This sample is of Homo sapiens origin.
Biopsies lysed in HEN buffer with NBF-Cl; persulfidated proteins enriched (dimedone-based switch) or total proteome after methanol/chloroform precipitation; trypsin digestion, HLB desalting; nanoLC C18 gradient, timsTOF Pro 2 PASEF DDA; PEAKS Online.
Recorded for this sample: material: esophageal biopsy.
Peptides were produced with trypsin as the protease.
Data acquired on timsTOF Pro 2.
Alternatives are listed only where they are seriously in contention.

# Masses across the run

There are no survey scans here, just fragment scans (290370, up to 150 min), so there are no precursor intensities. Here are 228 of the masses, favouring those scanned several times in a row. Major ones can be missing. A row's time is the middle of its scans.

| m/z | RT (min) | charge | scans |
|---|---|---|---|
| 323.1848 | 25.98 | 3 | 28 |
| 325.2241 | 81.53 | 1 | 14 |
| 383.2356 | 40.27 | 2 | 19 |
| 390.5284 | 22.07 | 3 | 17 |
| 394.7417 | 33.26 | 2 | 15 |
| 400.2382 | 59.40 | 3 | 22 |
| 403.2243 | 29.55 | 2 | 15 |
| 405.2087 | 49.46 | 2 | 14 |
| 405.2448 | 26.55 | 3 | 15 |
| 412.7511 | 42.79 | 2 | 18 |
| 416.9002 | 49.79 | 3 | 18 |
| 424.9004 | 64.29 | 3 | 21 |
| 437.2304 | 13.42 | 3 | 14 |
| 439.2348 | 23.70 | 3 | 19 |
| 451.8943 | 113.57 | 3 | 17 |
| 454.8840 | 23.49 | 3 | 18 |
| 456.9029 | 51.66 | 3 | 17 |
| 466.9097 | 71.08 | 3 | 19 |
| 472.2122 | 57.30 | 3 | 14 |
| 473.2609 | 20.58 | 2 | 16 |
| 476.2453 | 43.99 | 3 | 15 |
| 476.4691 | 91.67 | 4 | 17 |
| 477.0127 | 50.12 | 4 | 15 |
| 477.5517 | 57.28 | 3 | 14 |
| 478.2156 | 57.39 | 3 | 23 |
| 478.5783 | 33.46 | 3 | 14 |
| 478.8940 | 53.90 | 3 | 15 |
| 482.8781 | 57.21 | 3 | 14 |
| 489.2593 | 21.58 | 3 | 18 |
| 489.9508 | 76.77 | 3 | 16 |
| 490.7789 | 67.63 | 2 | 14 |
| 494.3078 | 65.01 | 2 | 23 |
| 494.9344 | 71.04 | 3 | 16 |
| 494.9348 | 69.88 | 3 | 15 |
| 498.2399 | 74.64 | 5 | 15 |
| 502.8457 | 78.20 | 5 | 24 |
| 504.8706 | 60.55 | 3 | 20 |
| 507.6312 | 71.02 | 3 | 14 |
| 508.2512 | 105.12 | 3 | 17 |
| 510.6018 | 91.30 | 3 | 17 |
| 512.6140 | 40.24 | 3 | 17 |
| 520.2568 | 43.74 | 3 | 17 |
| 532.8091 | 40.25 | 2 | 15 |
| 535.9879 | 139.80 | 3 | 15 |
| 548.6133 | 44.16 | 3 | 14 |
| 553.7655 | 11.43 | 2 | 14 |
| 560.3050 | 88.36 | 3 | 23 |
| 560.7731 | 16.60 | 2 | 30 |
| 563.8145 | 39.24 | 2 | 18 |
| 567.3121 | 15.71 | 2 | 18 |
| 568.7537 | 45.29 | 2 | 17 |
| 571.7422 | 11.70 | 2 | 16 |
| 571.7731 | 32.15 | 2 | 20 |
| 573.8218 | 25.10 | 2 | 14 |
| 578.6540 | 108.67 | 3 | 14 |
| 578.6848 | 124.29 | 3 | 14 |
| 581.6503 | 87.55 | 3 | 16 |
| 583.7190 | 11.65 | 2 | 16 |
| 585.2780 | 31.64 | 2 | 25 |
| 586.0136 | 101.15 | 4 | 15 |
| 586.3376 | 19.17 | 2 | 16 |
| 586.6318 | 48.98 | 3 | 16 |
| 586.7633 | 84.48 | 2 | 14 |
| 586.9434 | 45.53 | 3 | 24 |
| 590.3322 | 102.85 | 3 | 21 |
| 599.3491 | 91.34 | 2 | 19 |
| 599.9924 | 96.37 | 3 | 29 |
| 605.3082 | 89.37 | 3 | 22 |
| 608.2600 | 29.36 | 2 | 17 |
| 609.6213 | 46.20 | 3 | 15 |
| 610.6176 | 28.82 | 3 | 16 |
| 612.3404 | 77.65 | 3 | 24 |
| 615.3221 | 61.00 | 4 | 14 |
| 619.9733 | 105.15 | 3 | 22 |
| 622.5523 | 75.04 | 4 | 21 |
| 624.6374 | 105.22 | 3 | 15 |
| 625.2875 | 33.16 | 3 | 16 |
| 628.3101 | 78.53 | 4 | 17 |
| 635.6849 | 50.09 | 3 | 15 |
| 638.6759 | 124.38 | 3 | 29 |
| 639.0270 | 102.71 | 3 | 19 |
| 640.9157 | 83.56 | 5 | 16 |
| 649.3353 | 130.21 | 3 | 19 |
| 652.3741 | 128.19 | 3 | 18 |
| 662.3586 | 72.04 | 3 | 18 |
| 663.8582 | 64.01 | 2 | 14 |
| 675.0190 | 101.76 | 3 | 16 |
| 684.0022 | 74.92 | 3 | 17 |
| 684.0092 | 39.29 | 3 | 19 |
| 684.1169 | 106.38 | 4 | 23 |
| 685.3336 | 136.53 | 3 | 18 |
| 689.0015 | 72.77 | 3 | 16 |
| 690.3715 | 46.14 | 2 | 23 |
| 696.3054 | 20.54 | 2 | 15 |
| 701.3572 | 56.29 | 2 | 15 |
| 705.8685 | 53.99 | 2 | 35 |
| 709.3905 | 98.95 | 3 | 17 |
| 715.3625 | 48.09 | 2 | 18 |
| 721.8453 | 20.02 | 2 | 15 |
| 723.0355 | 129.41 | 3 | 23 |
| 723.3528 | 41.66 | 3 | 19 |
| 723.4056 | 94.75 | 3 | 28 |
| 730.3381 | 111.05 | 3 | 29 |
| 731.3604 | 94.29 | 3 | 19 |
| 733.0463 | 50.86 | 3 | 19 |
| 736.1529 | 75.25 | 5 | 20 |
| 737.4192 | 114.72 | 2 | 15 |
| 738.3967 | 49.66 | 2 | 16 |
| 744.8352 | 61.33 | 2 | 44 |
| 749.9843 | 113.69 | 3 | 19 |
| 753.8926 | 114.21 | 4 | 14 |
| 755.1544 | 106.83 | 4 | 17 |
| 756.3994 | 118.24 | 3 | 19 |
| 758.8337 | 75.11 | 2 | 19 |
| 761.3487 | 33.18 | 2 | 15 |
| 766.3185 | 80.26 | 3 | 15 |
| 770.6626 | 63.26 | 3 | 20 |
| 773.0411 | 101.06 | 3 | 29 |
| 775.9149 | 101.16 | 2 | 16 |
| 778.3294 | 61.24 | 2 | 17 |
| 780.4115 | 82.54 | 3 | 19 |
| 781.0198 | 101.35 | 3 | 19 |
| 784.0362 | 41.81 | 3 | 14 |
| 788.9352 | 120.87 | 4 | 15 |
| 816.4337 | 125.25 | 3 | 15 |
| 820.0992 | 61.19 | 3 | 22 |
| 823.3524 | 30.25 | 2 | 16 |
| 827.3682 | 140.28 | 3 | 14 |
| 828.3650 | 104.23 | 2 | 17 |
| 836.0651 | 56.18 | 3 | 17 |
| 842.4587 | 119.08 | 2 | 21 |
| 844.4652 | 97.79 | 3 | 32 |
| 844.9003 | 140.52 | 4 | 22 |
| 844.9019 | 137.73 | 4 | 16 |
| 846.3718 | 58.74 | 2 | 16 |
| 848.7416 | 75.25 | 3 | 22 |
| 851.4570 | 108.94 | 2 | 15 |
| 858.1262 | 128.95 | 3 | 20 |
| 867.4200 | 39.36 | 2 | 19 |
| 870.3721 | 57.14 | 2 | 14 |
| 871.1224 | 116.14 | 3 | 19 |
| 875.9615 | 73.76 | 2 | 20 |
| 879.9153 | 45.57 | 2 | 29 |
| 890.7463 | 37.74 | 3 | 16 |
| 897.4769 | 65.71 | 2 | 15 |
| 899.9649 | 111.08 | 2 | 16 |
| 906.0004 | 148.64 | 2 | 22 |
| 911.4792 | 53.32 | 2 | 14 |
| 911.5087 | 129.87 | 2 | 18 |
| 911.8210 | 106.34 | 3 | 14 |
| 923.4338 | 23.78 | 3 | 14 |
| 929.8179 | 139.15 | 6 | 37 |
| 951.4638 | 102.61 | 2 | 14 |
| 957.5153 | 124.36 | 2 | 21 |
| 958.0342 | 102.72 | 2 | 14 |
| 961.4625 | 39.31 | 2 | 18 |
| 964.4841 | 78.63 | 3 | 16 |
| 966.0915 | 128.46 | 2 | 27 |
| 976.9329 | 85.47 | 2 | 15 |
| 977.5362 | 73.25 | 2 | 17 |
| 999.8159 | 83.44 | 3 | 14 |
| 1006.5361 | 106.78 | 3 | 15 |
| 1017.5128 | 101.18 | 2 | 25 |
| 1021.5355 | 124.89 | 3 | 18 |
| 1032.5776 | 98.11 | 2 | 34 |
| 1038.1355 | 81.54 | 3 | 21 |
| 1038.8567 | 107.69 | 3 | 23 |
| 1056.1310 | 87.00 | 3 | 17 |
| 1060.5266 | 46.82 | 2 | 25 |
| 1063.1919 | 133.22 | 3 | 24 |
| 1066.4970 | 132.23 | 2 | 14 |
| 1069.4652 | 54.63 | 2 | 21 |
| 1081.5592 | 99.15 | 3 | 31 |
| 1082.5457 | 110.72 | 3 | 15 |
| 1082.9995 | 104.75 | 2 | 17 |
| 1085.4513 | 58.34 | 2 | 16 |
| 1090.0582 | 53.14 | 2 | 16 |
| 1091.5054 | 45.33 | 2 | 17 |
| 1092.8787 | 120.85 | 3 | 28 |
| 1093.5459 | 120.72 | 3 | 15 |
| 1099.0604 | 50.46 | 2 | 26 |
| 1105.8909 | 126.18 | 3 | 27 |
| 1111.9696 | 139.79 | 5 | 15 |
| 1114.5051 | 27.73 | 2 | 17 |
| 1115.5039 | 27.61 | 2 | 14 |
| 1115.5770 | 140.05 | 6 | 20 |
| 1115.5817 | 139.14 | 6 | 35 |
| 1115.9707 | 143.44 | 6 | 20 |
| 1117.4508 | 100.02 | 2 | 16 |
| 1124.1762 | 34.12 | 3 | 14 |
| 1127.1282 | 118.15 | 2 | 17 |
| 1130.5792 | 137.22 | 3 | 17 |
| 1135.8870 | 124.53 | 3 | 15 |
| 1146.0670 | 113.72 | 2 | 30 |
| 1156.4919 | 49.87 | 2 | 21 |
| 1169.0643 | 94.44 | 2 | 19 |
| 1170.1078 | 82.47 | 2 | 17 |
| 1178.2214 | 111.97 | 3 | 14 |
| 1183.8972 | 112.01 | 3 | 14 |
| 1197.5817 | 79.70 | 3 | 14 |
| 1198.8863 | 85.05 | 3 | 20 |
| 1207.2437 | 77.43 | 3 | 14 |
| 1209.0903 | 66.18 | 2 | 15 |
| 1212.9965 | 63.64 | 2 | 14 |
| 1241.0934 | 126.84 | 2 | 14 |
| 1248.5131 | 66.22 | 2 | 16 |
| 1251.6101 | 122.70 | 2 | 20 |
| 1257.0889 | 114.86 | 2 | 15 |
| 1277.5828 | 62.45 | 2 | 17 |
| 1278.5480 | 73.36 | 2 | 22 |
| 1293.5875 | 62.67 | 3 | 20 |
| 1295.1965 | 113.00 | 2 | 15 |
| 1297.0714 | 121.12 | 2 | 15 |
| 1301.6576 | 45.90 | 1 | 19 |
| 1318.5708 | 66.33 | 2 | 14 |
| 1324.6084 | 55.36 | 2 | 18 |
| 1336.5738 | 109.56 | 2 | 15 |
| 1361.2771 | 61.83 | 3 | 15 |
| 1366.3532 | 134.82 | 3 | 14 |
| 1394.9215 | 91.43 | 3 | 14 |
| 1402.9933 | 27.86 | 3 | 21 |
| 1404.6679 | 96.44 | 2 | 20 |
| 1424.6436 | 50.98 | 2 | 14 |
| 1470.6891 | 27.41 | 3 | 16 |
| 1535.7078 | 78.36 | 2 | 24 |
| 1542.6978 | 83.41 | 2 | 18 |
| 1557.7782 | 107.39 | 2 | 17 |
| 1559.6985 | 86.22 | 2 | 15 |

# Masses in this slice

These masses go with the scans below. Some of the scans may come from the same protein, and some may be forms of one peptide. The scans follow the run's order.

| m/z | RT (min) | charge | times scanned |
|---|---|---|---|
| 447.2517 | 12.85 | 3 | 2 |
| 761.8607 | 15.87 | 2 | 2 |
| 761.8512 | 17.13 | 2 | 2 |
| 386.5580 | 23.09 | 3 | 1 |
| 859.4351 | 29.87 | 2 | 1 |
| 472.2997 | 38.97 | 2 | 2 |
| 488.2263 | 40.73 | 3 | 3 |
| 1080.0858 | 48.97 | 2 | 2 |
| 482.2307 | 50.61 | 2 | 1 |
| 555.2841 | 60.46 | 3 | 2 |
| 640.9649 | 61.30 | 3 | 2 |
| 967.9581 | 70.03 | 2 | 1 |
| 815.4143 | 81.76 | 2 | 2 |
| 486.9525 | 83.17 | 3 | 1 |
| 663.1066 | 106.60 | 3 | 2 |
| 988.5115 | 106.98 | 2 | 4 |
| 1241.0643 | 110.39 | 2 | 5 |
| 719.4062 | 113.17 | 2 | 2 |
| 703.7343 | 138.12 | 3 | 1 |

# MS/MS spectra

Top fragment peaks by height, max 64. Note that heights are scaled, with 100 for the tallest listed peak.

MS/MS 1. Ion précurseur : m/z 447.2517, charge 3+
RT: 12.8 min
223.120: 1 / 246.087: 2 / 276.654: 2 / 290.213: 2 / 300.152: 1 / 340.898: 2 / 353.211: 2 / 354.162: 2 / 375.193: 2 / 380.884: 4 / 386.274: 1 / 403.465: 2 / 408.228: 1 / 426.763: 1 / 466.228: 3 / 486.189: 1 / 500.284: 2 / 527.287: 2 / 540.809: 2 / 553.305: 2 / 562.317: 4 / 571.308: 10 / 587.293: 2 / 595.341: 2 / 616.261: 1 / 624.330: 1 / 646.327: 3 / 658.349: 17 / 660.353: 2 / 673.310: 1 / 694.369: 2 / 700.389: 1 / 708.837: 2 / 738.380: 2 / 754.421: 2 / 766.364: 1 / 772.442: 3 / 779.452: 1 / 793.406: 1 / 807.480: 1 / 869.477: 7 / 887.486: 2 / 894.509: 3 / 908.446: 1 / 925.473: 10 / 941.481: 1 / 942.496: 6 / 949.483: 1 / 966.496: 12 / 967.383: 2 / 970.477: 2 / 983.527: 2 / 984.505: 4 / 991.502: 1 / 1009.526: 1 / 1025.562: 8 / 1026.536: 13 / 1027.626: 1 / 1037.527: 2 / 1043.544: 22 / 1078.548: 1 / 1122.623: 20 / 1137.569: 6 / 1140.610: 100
First choice: AKPTGARPSALDR
Match confidence: 90%
Alternative assignments: none found
Fragment assignments: 658.349 -> y6 | 942.496 -> y9 | 1043.544 -> y10 | 1140.610 -> y11 | 779.452 -> b8 | 925.473 -> y9-17 | 1025.562 -> y10-18 | 1026.536 -> y10-17 | 1122.623 -> y11-18 | 300.152 -> internal-ALD

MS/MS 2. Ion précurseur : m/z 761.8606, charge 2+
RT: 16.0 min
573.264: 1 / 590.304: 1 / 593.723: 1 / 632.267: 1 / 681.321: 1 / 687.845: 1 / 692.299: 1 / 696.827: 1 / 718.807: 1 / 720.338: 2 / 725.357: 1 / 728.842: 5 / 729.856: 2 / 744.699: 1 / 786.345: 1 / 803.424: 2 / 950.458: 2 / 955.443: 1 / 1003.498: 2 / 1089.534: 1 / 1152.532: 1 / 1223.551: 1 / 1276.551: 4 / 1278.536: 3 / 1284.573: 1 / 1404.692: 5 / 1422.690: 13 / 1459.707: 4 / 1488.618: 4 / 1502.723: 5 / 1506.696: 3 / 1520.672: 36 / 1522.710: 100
First choice: GKNASDM(ox)PETITSR
Match confidence: 90%
Alternative assignments: none found
Fragment assignments: 803.424 -> y7 | 950.458 -> y8 | 1152.532 -> y10 | 1223.551 -> y11 | 573.264 -> b6 | 729.856 -> precursor-64(2+) | 1522.710 -> precursor

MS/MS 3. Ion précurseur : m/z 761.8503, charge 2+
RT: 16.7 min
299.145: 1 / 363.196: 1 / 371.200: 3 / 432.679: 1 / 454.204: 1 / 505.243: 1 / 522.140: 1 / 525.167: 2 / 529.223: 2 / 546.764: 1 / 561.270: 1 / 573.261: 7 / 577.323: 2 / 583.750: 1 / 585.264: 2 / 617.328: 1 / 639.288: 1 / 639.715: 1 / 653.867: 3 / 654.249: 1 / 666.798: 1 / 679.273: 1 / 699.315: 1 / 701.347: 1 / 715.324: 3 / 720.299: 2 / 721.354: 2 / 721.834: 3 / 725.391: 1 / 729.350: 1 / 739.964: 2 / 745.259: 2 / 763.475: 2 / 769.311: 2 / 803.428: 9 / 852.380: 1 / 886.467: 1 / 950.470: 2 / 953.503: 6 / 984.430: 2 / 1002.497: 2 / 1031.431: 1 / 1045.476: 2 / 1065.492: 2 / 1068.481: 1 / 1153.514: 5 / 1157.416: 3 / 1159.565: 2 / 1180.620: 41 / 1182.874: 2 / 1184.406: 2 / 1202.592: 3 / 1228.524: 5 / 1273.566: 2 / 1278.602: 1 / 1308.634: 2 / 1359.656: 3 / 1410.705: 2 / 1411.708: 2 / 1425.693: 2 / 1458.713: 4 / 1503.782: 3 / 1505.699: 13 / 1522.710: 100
Same precursor as scan 2. Shared peaks include scan 2's b6, y7 and y8.
First choice: GKNASDM(ox)PETITSR
Match confidence: 90%
Alternative assignments: none found
Fragment assignments: 363.196 -> y3 | 577.323 -> y5 | 803.428 -> y7 | 950.470 -> y8 | 1065.492 -> y9 | 371.200 -> b4 | 573.261 -> b6 | 720.299 -> b7 | 886.467 -> y8-64 | 1159.565 -> y11-64 | 1522.710 -> precursor

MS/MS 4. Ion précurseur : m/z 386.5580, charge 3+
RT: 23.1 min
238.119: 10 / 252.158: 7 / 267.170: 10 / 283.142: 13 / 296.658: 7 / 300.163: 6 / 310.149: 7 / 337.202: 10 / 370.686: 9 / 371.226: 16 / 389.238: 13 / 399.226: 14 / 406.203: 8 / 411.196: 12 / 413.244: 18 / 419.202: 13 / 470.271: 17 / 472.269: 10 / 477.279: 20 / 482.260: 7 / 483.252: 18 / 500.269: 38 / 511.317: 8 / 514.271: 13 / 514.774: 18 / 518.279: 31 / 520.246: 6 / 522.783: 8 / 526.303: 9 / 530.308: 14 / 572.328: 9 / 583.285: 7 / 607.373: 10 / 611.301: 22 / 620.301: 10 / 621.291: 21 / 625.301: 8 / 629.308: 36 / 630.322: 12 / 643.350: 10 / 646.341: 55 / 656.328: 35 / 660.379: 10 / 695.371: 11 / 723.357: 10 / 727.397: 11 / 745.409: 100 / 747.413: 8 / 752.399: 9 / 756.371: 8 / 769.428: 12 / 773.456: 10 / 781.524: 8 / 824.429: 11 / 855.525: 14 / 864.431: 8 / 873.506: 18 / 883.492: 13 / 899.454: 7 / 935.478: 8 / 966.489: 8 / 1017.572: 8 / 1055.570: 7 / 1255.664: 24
First choice: LGNKVQELEK
Match confidence: 99%
Alternative assignments: none found
Fragment assignments: 389.238 -> y3 | 518.279 -> y4 | 646.341 -> y5 | 745.409 -> y6 | 873.506 -> y7 | 522.783 -> y9(2+) | 413.244 -> b4 | 769.428 -> b7 | 371.226 -> y3-18 | 500.269 -> y4-18 | 629.308 -> y5-17 | 727.397 -> y6-18 | 514.271 -> y9-17(2+) | 752.399 -> b7-17 | 470.271 -> internal-NKVQ

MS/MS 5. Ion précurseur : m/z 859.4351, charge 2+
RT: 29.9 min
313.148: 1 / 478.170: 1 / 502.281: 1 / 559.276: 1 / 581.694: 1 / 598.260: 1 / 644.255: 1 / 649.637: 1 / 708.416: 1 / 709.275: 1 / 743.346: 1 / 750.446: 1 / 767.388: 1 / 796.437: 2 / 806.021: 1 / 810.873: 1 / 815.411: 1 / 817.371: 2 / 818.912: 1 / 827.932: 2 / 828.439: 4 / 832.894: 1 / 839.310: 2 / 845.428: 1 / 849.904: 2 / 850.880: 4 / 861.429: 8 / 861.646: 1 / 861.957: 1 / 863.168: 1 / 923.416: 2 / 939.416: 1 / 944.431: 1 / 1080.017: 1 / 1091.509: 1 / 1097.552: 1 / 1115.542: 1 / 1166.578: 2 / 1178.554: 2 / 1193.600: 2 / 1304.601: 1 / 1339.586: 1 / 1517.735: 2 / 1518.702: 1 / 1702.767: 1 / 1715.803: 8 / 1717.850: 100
First choice: SPQVKPASTM(ox)GM(ox)GPLGK
Match confidence: 90%
Alternative assignments: none found
Fragment assignments: 923.416 -> y9 | 1178.554 -> y12 | 767.388 -> y15(2+) | 313.148 -> b3 | 708.416 -> b7 | 1304.601 -> b13 | 1717.850 -> precursor

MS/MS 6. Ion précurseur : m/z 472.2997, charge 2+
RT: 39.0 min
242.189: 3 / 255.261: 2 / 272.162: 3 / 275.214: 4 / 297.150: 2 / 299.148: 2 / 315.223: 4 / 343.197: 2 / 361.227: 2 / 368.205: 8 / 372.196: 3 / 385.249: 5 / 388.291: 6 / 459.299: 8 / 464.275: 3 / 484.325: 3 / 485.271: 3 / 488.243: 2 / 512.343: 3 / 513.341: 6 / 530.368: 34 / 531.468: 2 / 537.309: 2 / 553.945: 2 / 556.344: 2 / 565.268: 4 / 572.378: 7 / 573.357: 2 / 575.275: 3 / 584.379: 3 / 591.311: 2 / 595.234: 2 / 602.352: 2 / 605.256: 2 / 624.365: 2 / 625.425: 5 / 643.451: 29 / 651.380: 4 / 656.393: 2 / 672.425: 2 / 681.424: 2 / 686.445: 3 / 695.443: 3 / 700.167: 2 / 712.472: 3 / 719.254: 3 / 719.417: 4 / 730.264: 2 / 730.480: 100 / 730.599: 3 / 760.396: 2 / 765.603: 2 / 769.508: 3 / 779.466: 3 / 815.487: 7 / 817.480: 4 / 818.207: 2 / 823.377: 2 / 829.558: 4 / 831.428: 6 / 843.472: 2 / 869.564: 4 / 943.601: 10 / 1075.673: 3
First choice: GGVSLAALKK
Match confidence: 99%
Alternative assignments: none found
Fragment assignments: 388.291 -> y3 | 530.368 -> y5 | 643.451 -> y6 | 730.480 -> y7 | 829.558 -> y8 | 485.271 -> b6 | 513.341 -> y5-17 | 712.472 -> y7-18 | 651.380 -> b8-18 | 779.466 -> b9-18 | 272.162 -> internal-SLA | 343.197 -> internal-SLAA

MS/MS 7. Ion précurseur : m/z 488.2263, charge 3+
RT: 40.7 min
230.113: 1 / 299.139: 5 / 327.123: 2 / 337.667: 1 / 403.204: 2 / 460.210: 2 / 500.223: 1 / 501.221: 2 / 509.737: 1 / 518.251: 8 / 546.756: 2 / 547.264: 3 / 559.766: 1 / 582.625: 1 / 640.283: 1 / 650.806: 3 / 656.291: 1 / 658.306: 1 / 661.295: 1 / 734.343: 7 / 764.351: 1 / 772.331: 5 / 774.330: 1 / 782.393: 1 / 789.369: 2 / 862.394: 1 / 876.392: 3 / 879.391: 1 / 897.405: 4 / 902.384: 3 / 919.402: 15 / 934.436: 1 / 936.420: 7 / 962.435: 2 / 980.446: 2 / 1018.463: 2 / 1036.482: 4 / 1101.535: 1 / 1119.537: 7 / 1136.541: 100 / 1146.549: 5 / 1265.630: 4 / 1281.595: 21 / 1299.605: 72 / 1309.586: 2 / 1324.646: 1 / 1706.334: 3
First choice: YYTVFDRDNNR
Match confidence: 99%
Alternative assignments: none found
Fragment assignments: 403.204 -> y3 | 337.667 -> y5(2+) | 936.420 -> y7 | 518.251 -> y8(2+) | 1136.541 -> y9 | 1299.605 -> y10 | 500.223 -> y4-18 | 772.331 -> y6-17 | 919.402 -> y7-17 | 1018.463 -> y8-17 | 509.737 -> y8-17(2+) | 559.766 -> y9-18(2+) | 1281.595 -> y10-18 | 299.139 -> a2

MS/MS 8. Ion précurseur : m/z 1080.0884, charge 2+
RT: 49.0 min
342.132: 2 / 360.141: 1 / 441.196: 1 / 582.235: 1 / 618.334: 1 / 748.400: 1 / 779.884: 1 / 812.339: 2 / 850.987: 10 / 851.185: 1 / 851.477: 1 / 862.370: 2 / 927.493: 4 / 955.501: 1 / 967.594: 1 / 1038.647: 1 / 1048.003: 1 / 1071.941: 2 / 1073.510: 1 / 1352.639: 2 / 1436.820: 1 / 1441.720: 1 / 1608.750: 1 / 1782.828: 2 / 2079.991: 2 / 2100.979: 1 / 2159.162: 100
First choice: (ac)-SETVPPAPAASAAPEKPLAGKK
Match confidence: 60%
Alternative assignments: none found
Fragment assignments: 967.594 -> y9 | 1038.647 -> y10 | 850.987 -> y18(2+) | 360.141 -> b3 | 342.132 -> b3-18 | 441.196 -> b4-18 | 2159.162 -> precursor

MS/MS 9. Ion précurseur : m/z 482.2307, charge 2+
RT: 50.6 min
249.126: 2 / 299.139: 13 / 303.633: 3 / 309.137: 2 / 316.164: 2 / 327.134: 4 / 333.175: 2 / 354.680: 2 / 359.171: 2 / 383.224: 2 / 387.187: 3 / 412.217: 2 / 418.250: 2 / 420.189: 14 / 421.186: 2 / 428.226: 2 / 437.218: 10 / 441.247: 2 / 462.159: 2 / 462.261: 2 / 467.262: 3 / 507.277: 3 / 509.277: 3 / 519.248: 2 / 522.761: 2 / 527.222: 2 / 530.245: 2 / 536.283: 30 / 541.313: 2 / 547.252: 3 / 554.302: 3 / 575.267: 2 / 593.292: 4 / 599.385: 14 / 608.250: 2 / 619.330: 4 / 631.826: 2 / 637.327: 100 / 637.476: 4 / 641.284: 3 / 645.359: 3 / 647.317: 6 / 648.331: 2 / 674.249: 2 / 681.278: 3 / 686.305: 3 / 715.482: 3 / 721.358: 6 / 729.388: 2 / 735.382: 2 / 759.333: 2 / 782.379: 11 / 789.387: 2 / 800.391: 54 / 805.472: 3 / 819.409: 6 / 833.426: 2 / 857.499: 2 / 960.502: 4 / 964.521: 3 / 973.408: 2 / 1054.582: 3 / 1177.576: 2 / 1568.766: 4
Against scan 7, the neutral mass is about 499.21 Da lighter. Shifted by that mass: scan 7's y7 to 437.218 (y3 here), y9 to 637.327 (y5 here), y10 to 800.391 (y6 here).
First choice: YYTVFDR
Match confidence: 98%
Alternative assignments: none found
Fragment assignments: 437.218 -> y3 | 536.283 -> y4 | 637.327 -> y5 | 800.391 -> y6 | 327.134 -> b2 | 420.189 -> y3-17 | 519.248 -> y4-17 | 619.330 -> y5-18 | 782.379 -> y6-18 | 299.139 -> a2

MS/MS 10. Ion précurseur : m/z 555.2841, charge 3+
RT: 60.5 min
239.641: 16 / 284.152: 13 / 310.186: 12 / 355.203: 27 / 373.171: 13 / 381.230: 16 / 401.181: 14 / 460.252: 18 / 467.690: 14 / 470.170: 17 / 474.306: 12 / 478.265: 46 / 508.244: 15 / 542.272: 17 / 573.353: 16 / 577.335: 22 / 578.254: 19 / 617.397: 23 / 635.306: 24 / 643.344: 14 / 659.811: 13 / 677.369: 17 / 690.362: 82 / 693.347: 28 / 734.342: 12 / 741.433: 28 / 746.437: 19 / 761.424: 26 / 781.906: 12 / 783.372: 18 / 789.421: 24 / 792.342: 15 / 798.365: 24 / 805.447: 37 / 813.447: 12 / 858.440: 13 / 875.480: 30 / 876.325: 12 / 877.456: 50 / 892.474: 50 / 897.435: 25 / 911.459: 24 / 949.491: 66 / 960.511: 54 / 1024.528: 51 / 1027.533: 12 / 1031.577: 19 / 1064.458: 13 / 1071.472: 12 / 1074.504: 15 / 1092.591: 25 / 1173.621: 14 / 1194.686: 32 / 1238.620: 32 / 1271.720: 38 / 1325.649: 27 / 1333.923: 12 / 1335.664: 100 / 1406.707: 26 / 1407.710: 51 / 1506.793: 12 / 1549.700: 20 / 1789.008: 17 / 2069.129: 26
First choice: TGVAPDVFAENM(ox)KLR
Match confidence: 99%
Alternative assignments: none found
Fragment assignments: 677.369 -> y5 | 877.456 -> y7 | 1024.528 -> y8 | 1238.620 -> y10 | 1335.664 -> y11 | 1406.707 -> y12 | 781.906 -> y14(2+) | 858.440 -> b9
Likely interfering peptide: RTDIFGVEETAIGKK, 3+, precursor 555.30. Ions: 617.397 -> y6 | 690.362 -> b6 | 746.437 -> y7 | 789.421 -> b7 | 875.480 -> y8 | 1031.577 -> y10

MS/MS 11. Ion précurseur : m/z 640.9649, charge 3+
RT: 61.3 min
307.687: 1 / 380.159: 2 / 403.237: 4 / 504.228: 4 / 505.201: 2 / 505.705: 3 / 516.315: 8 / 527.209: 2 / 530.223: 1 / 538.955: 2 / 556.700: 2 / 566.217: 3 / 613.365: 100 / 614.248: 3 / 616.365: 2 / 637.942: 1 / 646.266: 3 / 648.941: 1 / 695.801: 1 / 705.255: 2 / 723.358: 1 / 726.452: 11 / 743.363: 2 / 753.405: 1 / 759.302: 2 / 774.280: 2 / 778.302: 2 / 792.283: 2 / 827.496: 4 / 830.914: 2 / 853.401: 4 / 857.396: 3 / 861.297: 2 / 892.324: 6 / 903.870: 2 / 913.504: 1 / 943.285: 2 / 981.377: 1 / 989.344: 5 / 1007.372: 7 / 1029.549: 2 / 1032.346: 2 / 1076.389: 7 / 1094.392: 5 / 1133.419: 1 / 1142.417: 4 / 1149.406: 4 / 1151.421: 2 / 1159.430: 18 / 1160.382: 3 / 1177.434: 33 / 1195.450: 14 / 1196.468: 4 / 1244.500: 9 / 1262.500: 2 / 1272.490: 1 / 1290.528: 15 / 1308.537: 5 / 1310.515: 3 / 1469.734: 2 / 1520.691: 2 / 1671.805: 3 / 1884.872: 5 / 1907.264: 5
First choice: SQSSHSYDDSTLPLIDR
Match confidence: 99%
Alternative assignments: none found
Fragment assignments: 403.237 -> y3 | 516.315 -> y4 | 613.365 -> y5 | 726.452 -> y6 | 827.496 -> y7 | 1029.549 -> y9 | 853.401 -> y15(2+) | 614.248 -> b6 | 1007.372 -> b9 | 1094.392 -> b10 | 1195.450 -> b11 | 1308.537 -> b12 | 759.302 -> b7-18 | 380.159 -> b7-18(2+) | 989.344 -> b9-18 | 1076.389 -> b10-18 | 1177.434 -> b11-18 | 1290.528 -> b12-18 | 646.266 -> b12-17(2+)

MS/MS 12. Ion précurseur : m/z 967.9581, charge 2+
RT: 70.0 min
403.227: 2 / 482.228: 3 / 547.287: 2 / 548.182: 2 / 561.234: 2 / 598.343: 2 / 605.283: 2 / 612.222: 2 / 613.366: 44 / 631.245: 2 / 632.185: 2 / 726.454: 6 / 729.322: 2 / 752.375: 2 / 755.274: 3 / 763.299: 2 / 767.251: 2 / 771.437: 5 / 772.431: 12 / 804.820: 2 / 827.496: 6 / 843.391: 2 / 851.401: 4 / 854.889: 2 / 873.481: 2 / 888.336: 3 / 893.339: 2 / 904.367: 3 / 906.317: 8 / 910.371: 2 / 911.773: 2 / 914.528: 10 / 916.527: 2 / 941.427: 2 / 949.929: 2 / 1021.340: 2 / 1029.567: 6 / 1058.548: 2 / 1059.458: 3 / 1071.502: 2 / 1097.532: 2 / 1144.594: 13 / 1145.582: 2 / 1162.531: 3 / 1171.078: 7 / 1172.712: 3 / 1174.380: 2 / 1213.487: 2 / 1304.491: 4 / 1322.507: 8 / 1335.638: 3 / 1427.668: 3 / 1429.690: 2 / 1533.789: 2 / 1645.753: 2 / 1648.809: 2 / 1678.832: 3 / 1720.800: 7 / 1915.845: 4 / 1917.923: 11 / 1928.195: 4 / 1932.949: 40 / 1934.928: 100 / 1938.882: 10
First choice: not identified

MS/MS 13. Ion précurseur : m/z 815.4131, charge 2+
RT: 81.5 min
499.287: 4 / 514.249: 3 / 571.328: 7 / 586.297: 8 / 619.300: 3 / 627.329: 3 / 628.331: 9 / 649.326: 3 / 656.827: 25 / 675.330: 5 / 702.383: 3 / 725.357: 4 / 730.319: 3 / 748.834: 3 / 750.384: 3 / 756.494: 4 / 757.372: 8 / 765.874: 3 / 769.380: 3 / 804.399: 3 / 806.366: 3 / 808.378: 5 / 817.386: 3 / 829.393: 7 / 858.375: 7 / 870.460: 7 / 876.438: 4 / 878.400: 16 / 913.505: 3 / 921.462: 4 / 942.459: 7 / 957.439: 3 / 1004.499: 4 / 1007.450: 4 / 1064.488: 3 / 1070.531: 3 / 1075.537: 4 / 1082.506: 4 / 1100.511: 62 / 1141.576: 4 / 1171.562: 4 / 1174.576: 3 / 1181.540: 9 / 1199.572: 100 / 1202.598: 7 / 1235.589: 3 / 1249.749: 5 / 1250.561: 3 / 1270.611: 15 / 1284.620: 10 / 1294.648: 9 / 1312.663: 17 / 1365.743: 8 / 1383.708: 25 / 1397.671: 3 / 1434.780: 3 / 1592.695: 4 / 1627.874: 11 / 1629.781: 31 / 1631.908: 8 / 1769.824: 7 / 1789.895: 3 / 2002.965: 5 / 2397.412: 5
First choice: IEQKEELDDVIALD
Match confidence: 99%
Alternative assignments: none found
Fragment assignments: 499.287 -> b4 | 628.331 -> b5 | 757.372 -> b6 | 870.460 -> b7 | 1100.511 -> b9 | 1199.572 -> b10 | 1312.663 -> b11 | 1383.708 -> b12 | 627.329 -> y6-18 | 1082.506 -> b9-18 | 1294.648 -> b11-18

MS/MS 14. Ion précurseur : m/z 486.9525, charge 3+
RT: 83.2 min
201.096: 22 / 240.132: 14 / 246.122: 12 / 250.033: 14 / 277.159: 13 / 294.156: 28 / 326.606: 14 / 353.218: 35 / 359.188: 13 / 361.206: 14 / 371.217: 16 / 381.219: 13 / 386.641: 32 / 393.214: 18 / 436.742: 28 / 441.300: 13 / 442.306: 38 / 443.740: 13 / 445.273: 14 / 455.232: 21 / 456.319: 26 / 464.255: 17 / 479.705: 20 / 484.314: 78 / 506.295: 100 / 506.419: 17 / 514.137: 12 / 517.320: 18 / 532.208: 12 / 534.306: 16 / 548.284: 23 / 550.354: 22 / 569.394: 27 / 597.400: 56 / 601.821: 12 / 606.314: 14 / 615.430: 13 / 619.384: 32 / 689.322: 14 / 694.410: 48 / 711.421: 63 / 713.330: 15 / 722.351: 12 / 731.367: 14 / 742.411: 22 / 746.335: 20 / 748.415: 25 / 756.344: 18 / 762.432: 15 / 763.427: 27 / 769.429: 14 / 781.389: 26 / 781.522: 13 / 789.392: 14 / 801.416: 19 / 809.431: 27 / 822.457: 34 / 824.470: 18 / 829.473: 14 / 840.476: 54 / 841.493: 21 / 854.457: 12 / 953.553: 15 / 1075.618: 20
First choice: KELIINEILVM(ox)K
Match confidence: 99%
Alternative assignments: none found
Fragment assignments: 393.214 -> y3 | 506.295 -> y4 | 619.384 -> y5 | 748.415 -> y6 | 484.314 -> b4 | 597.400 -> b5 | 711.421 -> b6 | 840.476 -> b7 | 953.553 -> b8 | 240.132 -> b2-18 | 353.218 -> b3-18 | 694.410 -> b6-17 | 822.457 -> b7-18 | 569.394 -> a5

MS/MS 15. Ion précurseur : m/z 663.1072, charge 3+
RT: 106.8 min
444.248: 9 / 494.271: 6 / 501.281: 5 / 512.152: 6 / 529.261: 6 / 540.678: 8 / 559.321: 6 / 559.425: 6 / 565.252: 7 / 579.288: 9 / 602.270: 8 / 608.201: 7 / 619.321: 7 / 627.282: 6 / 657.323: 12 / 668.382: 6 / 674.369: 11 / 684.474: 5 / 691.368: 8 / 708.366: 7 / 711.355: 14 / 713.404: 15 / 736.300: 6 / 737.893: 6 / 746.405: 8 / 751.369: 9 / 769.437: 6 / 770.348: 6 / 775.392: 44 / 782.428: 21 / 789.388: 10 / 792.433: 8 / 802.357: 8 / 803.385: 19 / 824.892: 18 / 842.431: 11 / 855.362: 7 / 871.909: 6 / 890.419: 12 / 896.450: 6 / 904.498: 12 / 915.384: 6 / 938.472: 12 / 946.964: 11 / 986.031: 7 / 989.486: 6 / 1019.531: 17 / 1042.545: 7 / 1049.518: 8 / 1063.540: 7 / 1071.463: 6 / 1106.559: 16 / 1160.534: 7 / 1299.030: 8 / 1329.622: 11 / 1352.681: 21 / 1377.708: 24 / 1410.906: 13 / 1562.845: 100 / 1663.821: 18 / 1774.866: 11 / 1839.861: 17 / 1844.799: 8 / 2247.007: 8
First choice: no peptide assigned

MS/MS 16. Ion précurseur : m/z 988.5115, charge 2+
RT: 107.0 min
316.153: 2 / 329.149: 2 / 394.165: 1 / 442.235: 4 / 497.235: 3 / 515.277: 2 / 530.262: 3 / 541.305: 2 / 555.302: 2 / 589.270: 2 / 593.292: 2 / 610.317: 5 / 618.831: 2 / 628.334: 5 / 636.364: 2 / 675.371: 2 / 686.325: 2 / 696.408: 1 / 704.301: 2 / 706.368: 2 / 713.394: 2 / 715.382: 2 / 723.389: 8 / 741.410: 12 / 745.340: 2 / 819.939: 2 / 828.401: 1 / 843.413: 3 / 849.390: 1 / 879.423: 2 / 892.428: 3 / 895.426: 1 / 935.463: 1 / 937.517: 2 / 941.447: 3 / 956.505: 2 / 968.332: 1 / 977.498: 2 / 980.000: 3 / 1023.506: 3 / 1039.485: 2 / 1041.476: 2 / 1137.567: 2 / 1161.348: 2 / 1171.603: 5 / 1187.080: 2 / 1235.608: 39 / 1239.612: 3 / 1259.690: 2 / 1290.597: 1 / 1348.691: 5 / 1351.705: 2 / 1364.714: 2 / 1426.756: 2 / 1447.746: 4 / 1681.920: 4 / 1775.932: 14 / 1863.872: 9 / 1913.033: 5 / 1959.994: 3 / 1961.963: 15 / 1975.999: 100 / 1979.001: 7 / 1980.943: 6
First choice: ISVNN(deam)VLPVFDNLM(ox)QQK
Match confidence: 50%
Alternative assignments: ISVN(deam)NVLPVFDNLM(ox)QQK (30%)
Localization is not certain.
Fragment assignments for the leading candidate: 892.428 -> y7 | 1039.485 -> y8 | 1235.608 -> y10 | 1348.691 -> y11 | 1447.746 -> y12 | 1775.932 -> y15 | 628.334 -> b6 | 741.410 -> b7 | 937.517 -> b9 | 1426.756 -> b13 | 713.394 -> y6-64 | 1171.603 -> y10-64 | 715.382 -> y12-18(2+) | 610.317 -> b6-18 | 956.505 -> precursor-64(2+) | 980.000 -> precursor-17(2+)

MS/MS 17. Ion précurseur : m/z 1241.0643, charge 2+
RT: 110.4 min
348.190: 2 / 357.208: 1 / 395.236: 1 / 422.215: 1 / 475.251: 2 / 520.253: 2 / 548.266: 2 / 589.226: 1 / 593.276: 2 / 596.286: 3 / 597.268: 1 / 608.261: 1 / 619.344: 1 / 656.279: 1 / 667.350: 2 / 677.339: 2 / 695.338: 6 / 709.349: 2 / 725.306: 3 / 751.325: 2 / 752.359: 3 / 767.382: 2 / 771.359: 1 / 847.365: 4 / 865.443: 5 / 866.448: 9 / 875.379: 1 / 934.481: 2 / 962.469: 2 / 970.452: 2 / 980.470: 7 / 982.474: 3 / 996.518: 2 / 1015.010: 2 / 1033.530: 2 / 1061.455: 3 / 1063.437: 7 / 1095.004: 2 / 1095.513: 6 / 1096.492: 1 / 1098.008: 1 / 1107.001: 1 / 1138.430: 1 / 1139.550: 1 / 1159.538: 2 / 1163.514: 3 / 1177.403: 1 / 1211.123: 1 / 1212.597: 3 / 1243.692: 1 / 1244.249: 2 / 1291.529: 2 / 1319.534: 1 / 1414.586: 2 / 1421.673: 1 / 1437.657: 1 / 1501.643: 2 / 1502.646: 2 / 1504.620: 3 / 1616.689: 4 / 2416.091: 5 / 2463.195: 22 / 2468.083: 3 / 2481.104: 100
First choice: GVVEYFGLDPEDVDVM(ox)M(ox)GTFTK
Match confidence: 90%
Alternative assignments: none found
Fragment assignments: 395.236 -> y3 | 847.365 -> y7 | 1061.455 -> y9 | 1501.643 -> y13 | 751.325 -> y13(2+) | 1616.689 -> y14 | 548.266 -> b5 | 695.338 -> b6 | 752.359 -> b7 | 865.443 -> b8 | 980.470 -> b9 | 1437.657 -> y13-64 | 677.339 -> b6-18 | 962.469 -> b9-18 | 2481.104 -> precursor | 1502.646 -> y13 iso1

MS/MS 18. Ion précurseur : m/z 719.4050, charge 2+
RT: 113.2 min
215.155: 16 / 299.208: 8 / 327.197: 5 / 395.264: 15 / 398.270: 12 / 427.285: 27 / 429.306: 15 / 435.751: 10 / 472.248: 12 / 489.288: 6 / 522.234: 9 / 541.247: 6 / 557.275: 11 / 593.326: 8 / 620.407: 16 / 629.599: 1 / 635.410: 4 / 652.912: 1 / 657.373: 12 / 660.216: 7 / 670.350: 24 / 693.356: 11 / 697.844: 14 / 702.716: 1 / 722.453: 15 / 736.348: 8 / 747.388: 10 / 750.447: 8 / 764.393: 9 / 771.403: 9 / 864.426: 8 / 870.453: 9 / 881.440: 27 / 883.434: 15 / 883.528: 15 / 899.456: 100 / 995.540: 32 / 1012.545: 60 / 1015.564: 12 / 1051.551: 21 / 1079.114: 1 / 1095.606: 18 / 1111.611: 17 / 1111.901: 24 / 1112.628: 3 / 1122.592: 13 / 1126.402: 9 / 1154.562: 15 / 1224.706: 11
First choice: AAALVLQTIW(kyn)GYK
Match confidence: 85%
Alternative assignments: none found
Fragment assignments: 557.275 -> y4 | 670.350 -> y5 | 771.403 -> y6 | 899.456 -> y7 | 1012.545 -> y8 | 1111.611 -> y9 | 1224.706 -> y10 | 327.197 -> b4 | 881.440 -> y7-18 | 750.447 -> b8-18 | 299.208 -> a4

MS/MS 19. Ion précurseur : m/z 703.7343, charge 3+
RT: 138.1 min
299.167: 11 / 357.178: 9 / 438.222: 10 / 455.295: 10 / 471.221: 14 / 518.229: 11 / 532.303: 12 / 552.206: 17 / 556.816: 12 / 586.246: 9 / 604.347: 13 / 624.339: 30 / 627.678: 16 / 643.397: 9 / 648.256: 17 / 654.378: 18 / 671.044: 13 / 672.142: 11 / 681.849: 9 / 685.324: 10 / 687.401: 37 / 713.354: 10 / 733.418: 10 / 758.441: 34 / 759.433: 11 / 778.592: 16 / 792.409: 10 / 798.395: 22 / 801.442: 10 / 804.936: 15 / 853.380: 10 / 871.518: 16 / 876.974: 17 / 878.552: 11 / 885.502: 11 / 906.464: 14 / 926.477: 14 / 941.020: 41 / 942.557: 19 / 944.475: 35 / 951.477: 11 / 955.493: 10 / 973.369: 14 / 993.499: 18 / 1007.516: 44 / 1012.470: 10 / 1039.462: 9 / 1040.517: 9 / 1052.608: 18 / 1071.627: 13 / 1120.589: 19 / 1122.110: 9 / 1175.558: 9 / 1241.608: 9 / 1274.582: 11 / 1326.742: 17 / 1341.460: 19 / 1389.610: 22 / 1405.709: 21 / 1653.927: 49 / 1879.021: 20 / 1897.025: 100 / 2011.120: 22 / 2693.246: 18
First choice: VLQDNLDKLQALANALLEK
Match confidence: 90%
Alternative assignments: none found
Fragment assignments: 687.401 -> y6 | 758.441 -> y7 | 871.518 -> y8 | 942.557 -> y9 | 1653.927 -> y15 | 1897.025 -> y17 | 798.395 -> b7 | 926.477 -> b8 | 1052.608 -> y10-18 | 1879.021 -> y17-18 | 299.167 -> internal-LAN

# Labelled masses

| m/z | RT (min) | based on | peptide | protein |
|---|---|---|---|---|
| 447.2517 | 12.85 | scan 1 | AKPTGARPSALDR | WDR46 |
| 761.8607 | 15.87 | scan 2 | GKNASDM(ox)PETITSR | HM13 |
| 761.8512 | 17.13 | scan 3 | GKNASDM(ox)PETITSR | HM13 |
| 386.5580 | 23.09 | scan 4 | LGNKVQELEK | STX4 |
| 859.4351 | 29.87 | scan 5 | SPQVKPASTM(ox)GM(ox)GPLGK | TCOF1 |
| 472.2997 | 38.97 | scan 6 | GGVSLAALKK | H1-1 |
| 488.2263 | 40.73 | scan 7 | YYTVFDRDNNR | CTSD |
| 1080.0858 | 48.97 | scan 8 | (ac)-SETVPPAPAASAAPEKPLAGKK (uncertain) | H1-1, if the peptide is right |
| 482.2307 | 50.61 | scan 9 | YYTVFDR | CTSD |
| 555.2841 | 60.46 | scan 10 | TGVAPDVFAENM(ox)KLR | HMGCS1 |
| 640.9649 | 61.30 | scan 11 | SQSSHSYDDSTLPLIDR | CTNND1 |
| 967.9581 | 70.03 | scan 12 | no label | - |
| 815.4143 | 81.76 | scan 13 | IEQKEELDDVIALD | UBA2 |
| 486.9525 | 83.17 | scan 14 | KELIINEILVM(ox)K | PAK2 |
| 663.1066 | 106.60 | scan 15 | no label | - |
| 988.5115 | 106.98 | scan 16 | ISVNN(deam)VLPVFDNLM(ox)QQK (site uncertain) | CTSD |
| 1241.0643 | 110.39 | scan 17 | GVVEYFGLDPEDVDVM(ox)M(ox)GTFTK | SPTLC2 |
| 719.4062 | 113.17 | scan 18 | AAALVLQTIW(kyn)GYK | CTNND1 |
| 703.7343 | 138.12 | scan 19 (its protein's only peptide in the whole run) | VLQDNLDKLQALANALLEK | SPG7 (rests on one peptide) |

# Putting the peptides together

- Scans 7, 9 and 16: 3 peptides of Cathepsin D (CTSD, P07339). These scans cover residues 206-222 and 393-403 of its 412 residues.
- Scans 11 and 18: 2 peptides of Catenin delta-1 (CTNND1, O60716). These scans cover residues 821-833 and 859-875 of its 968 residues.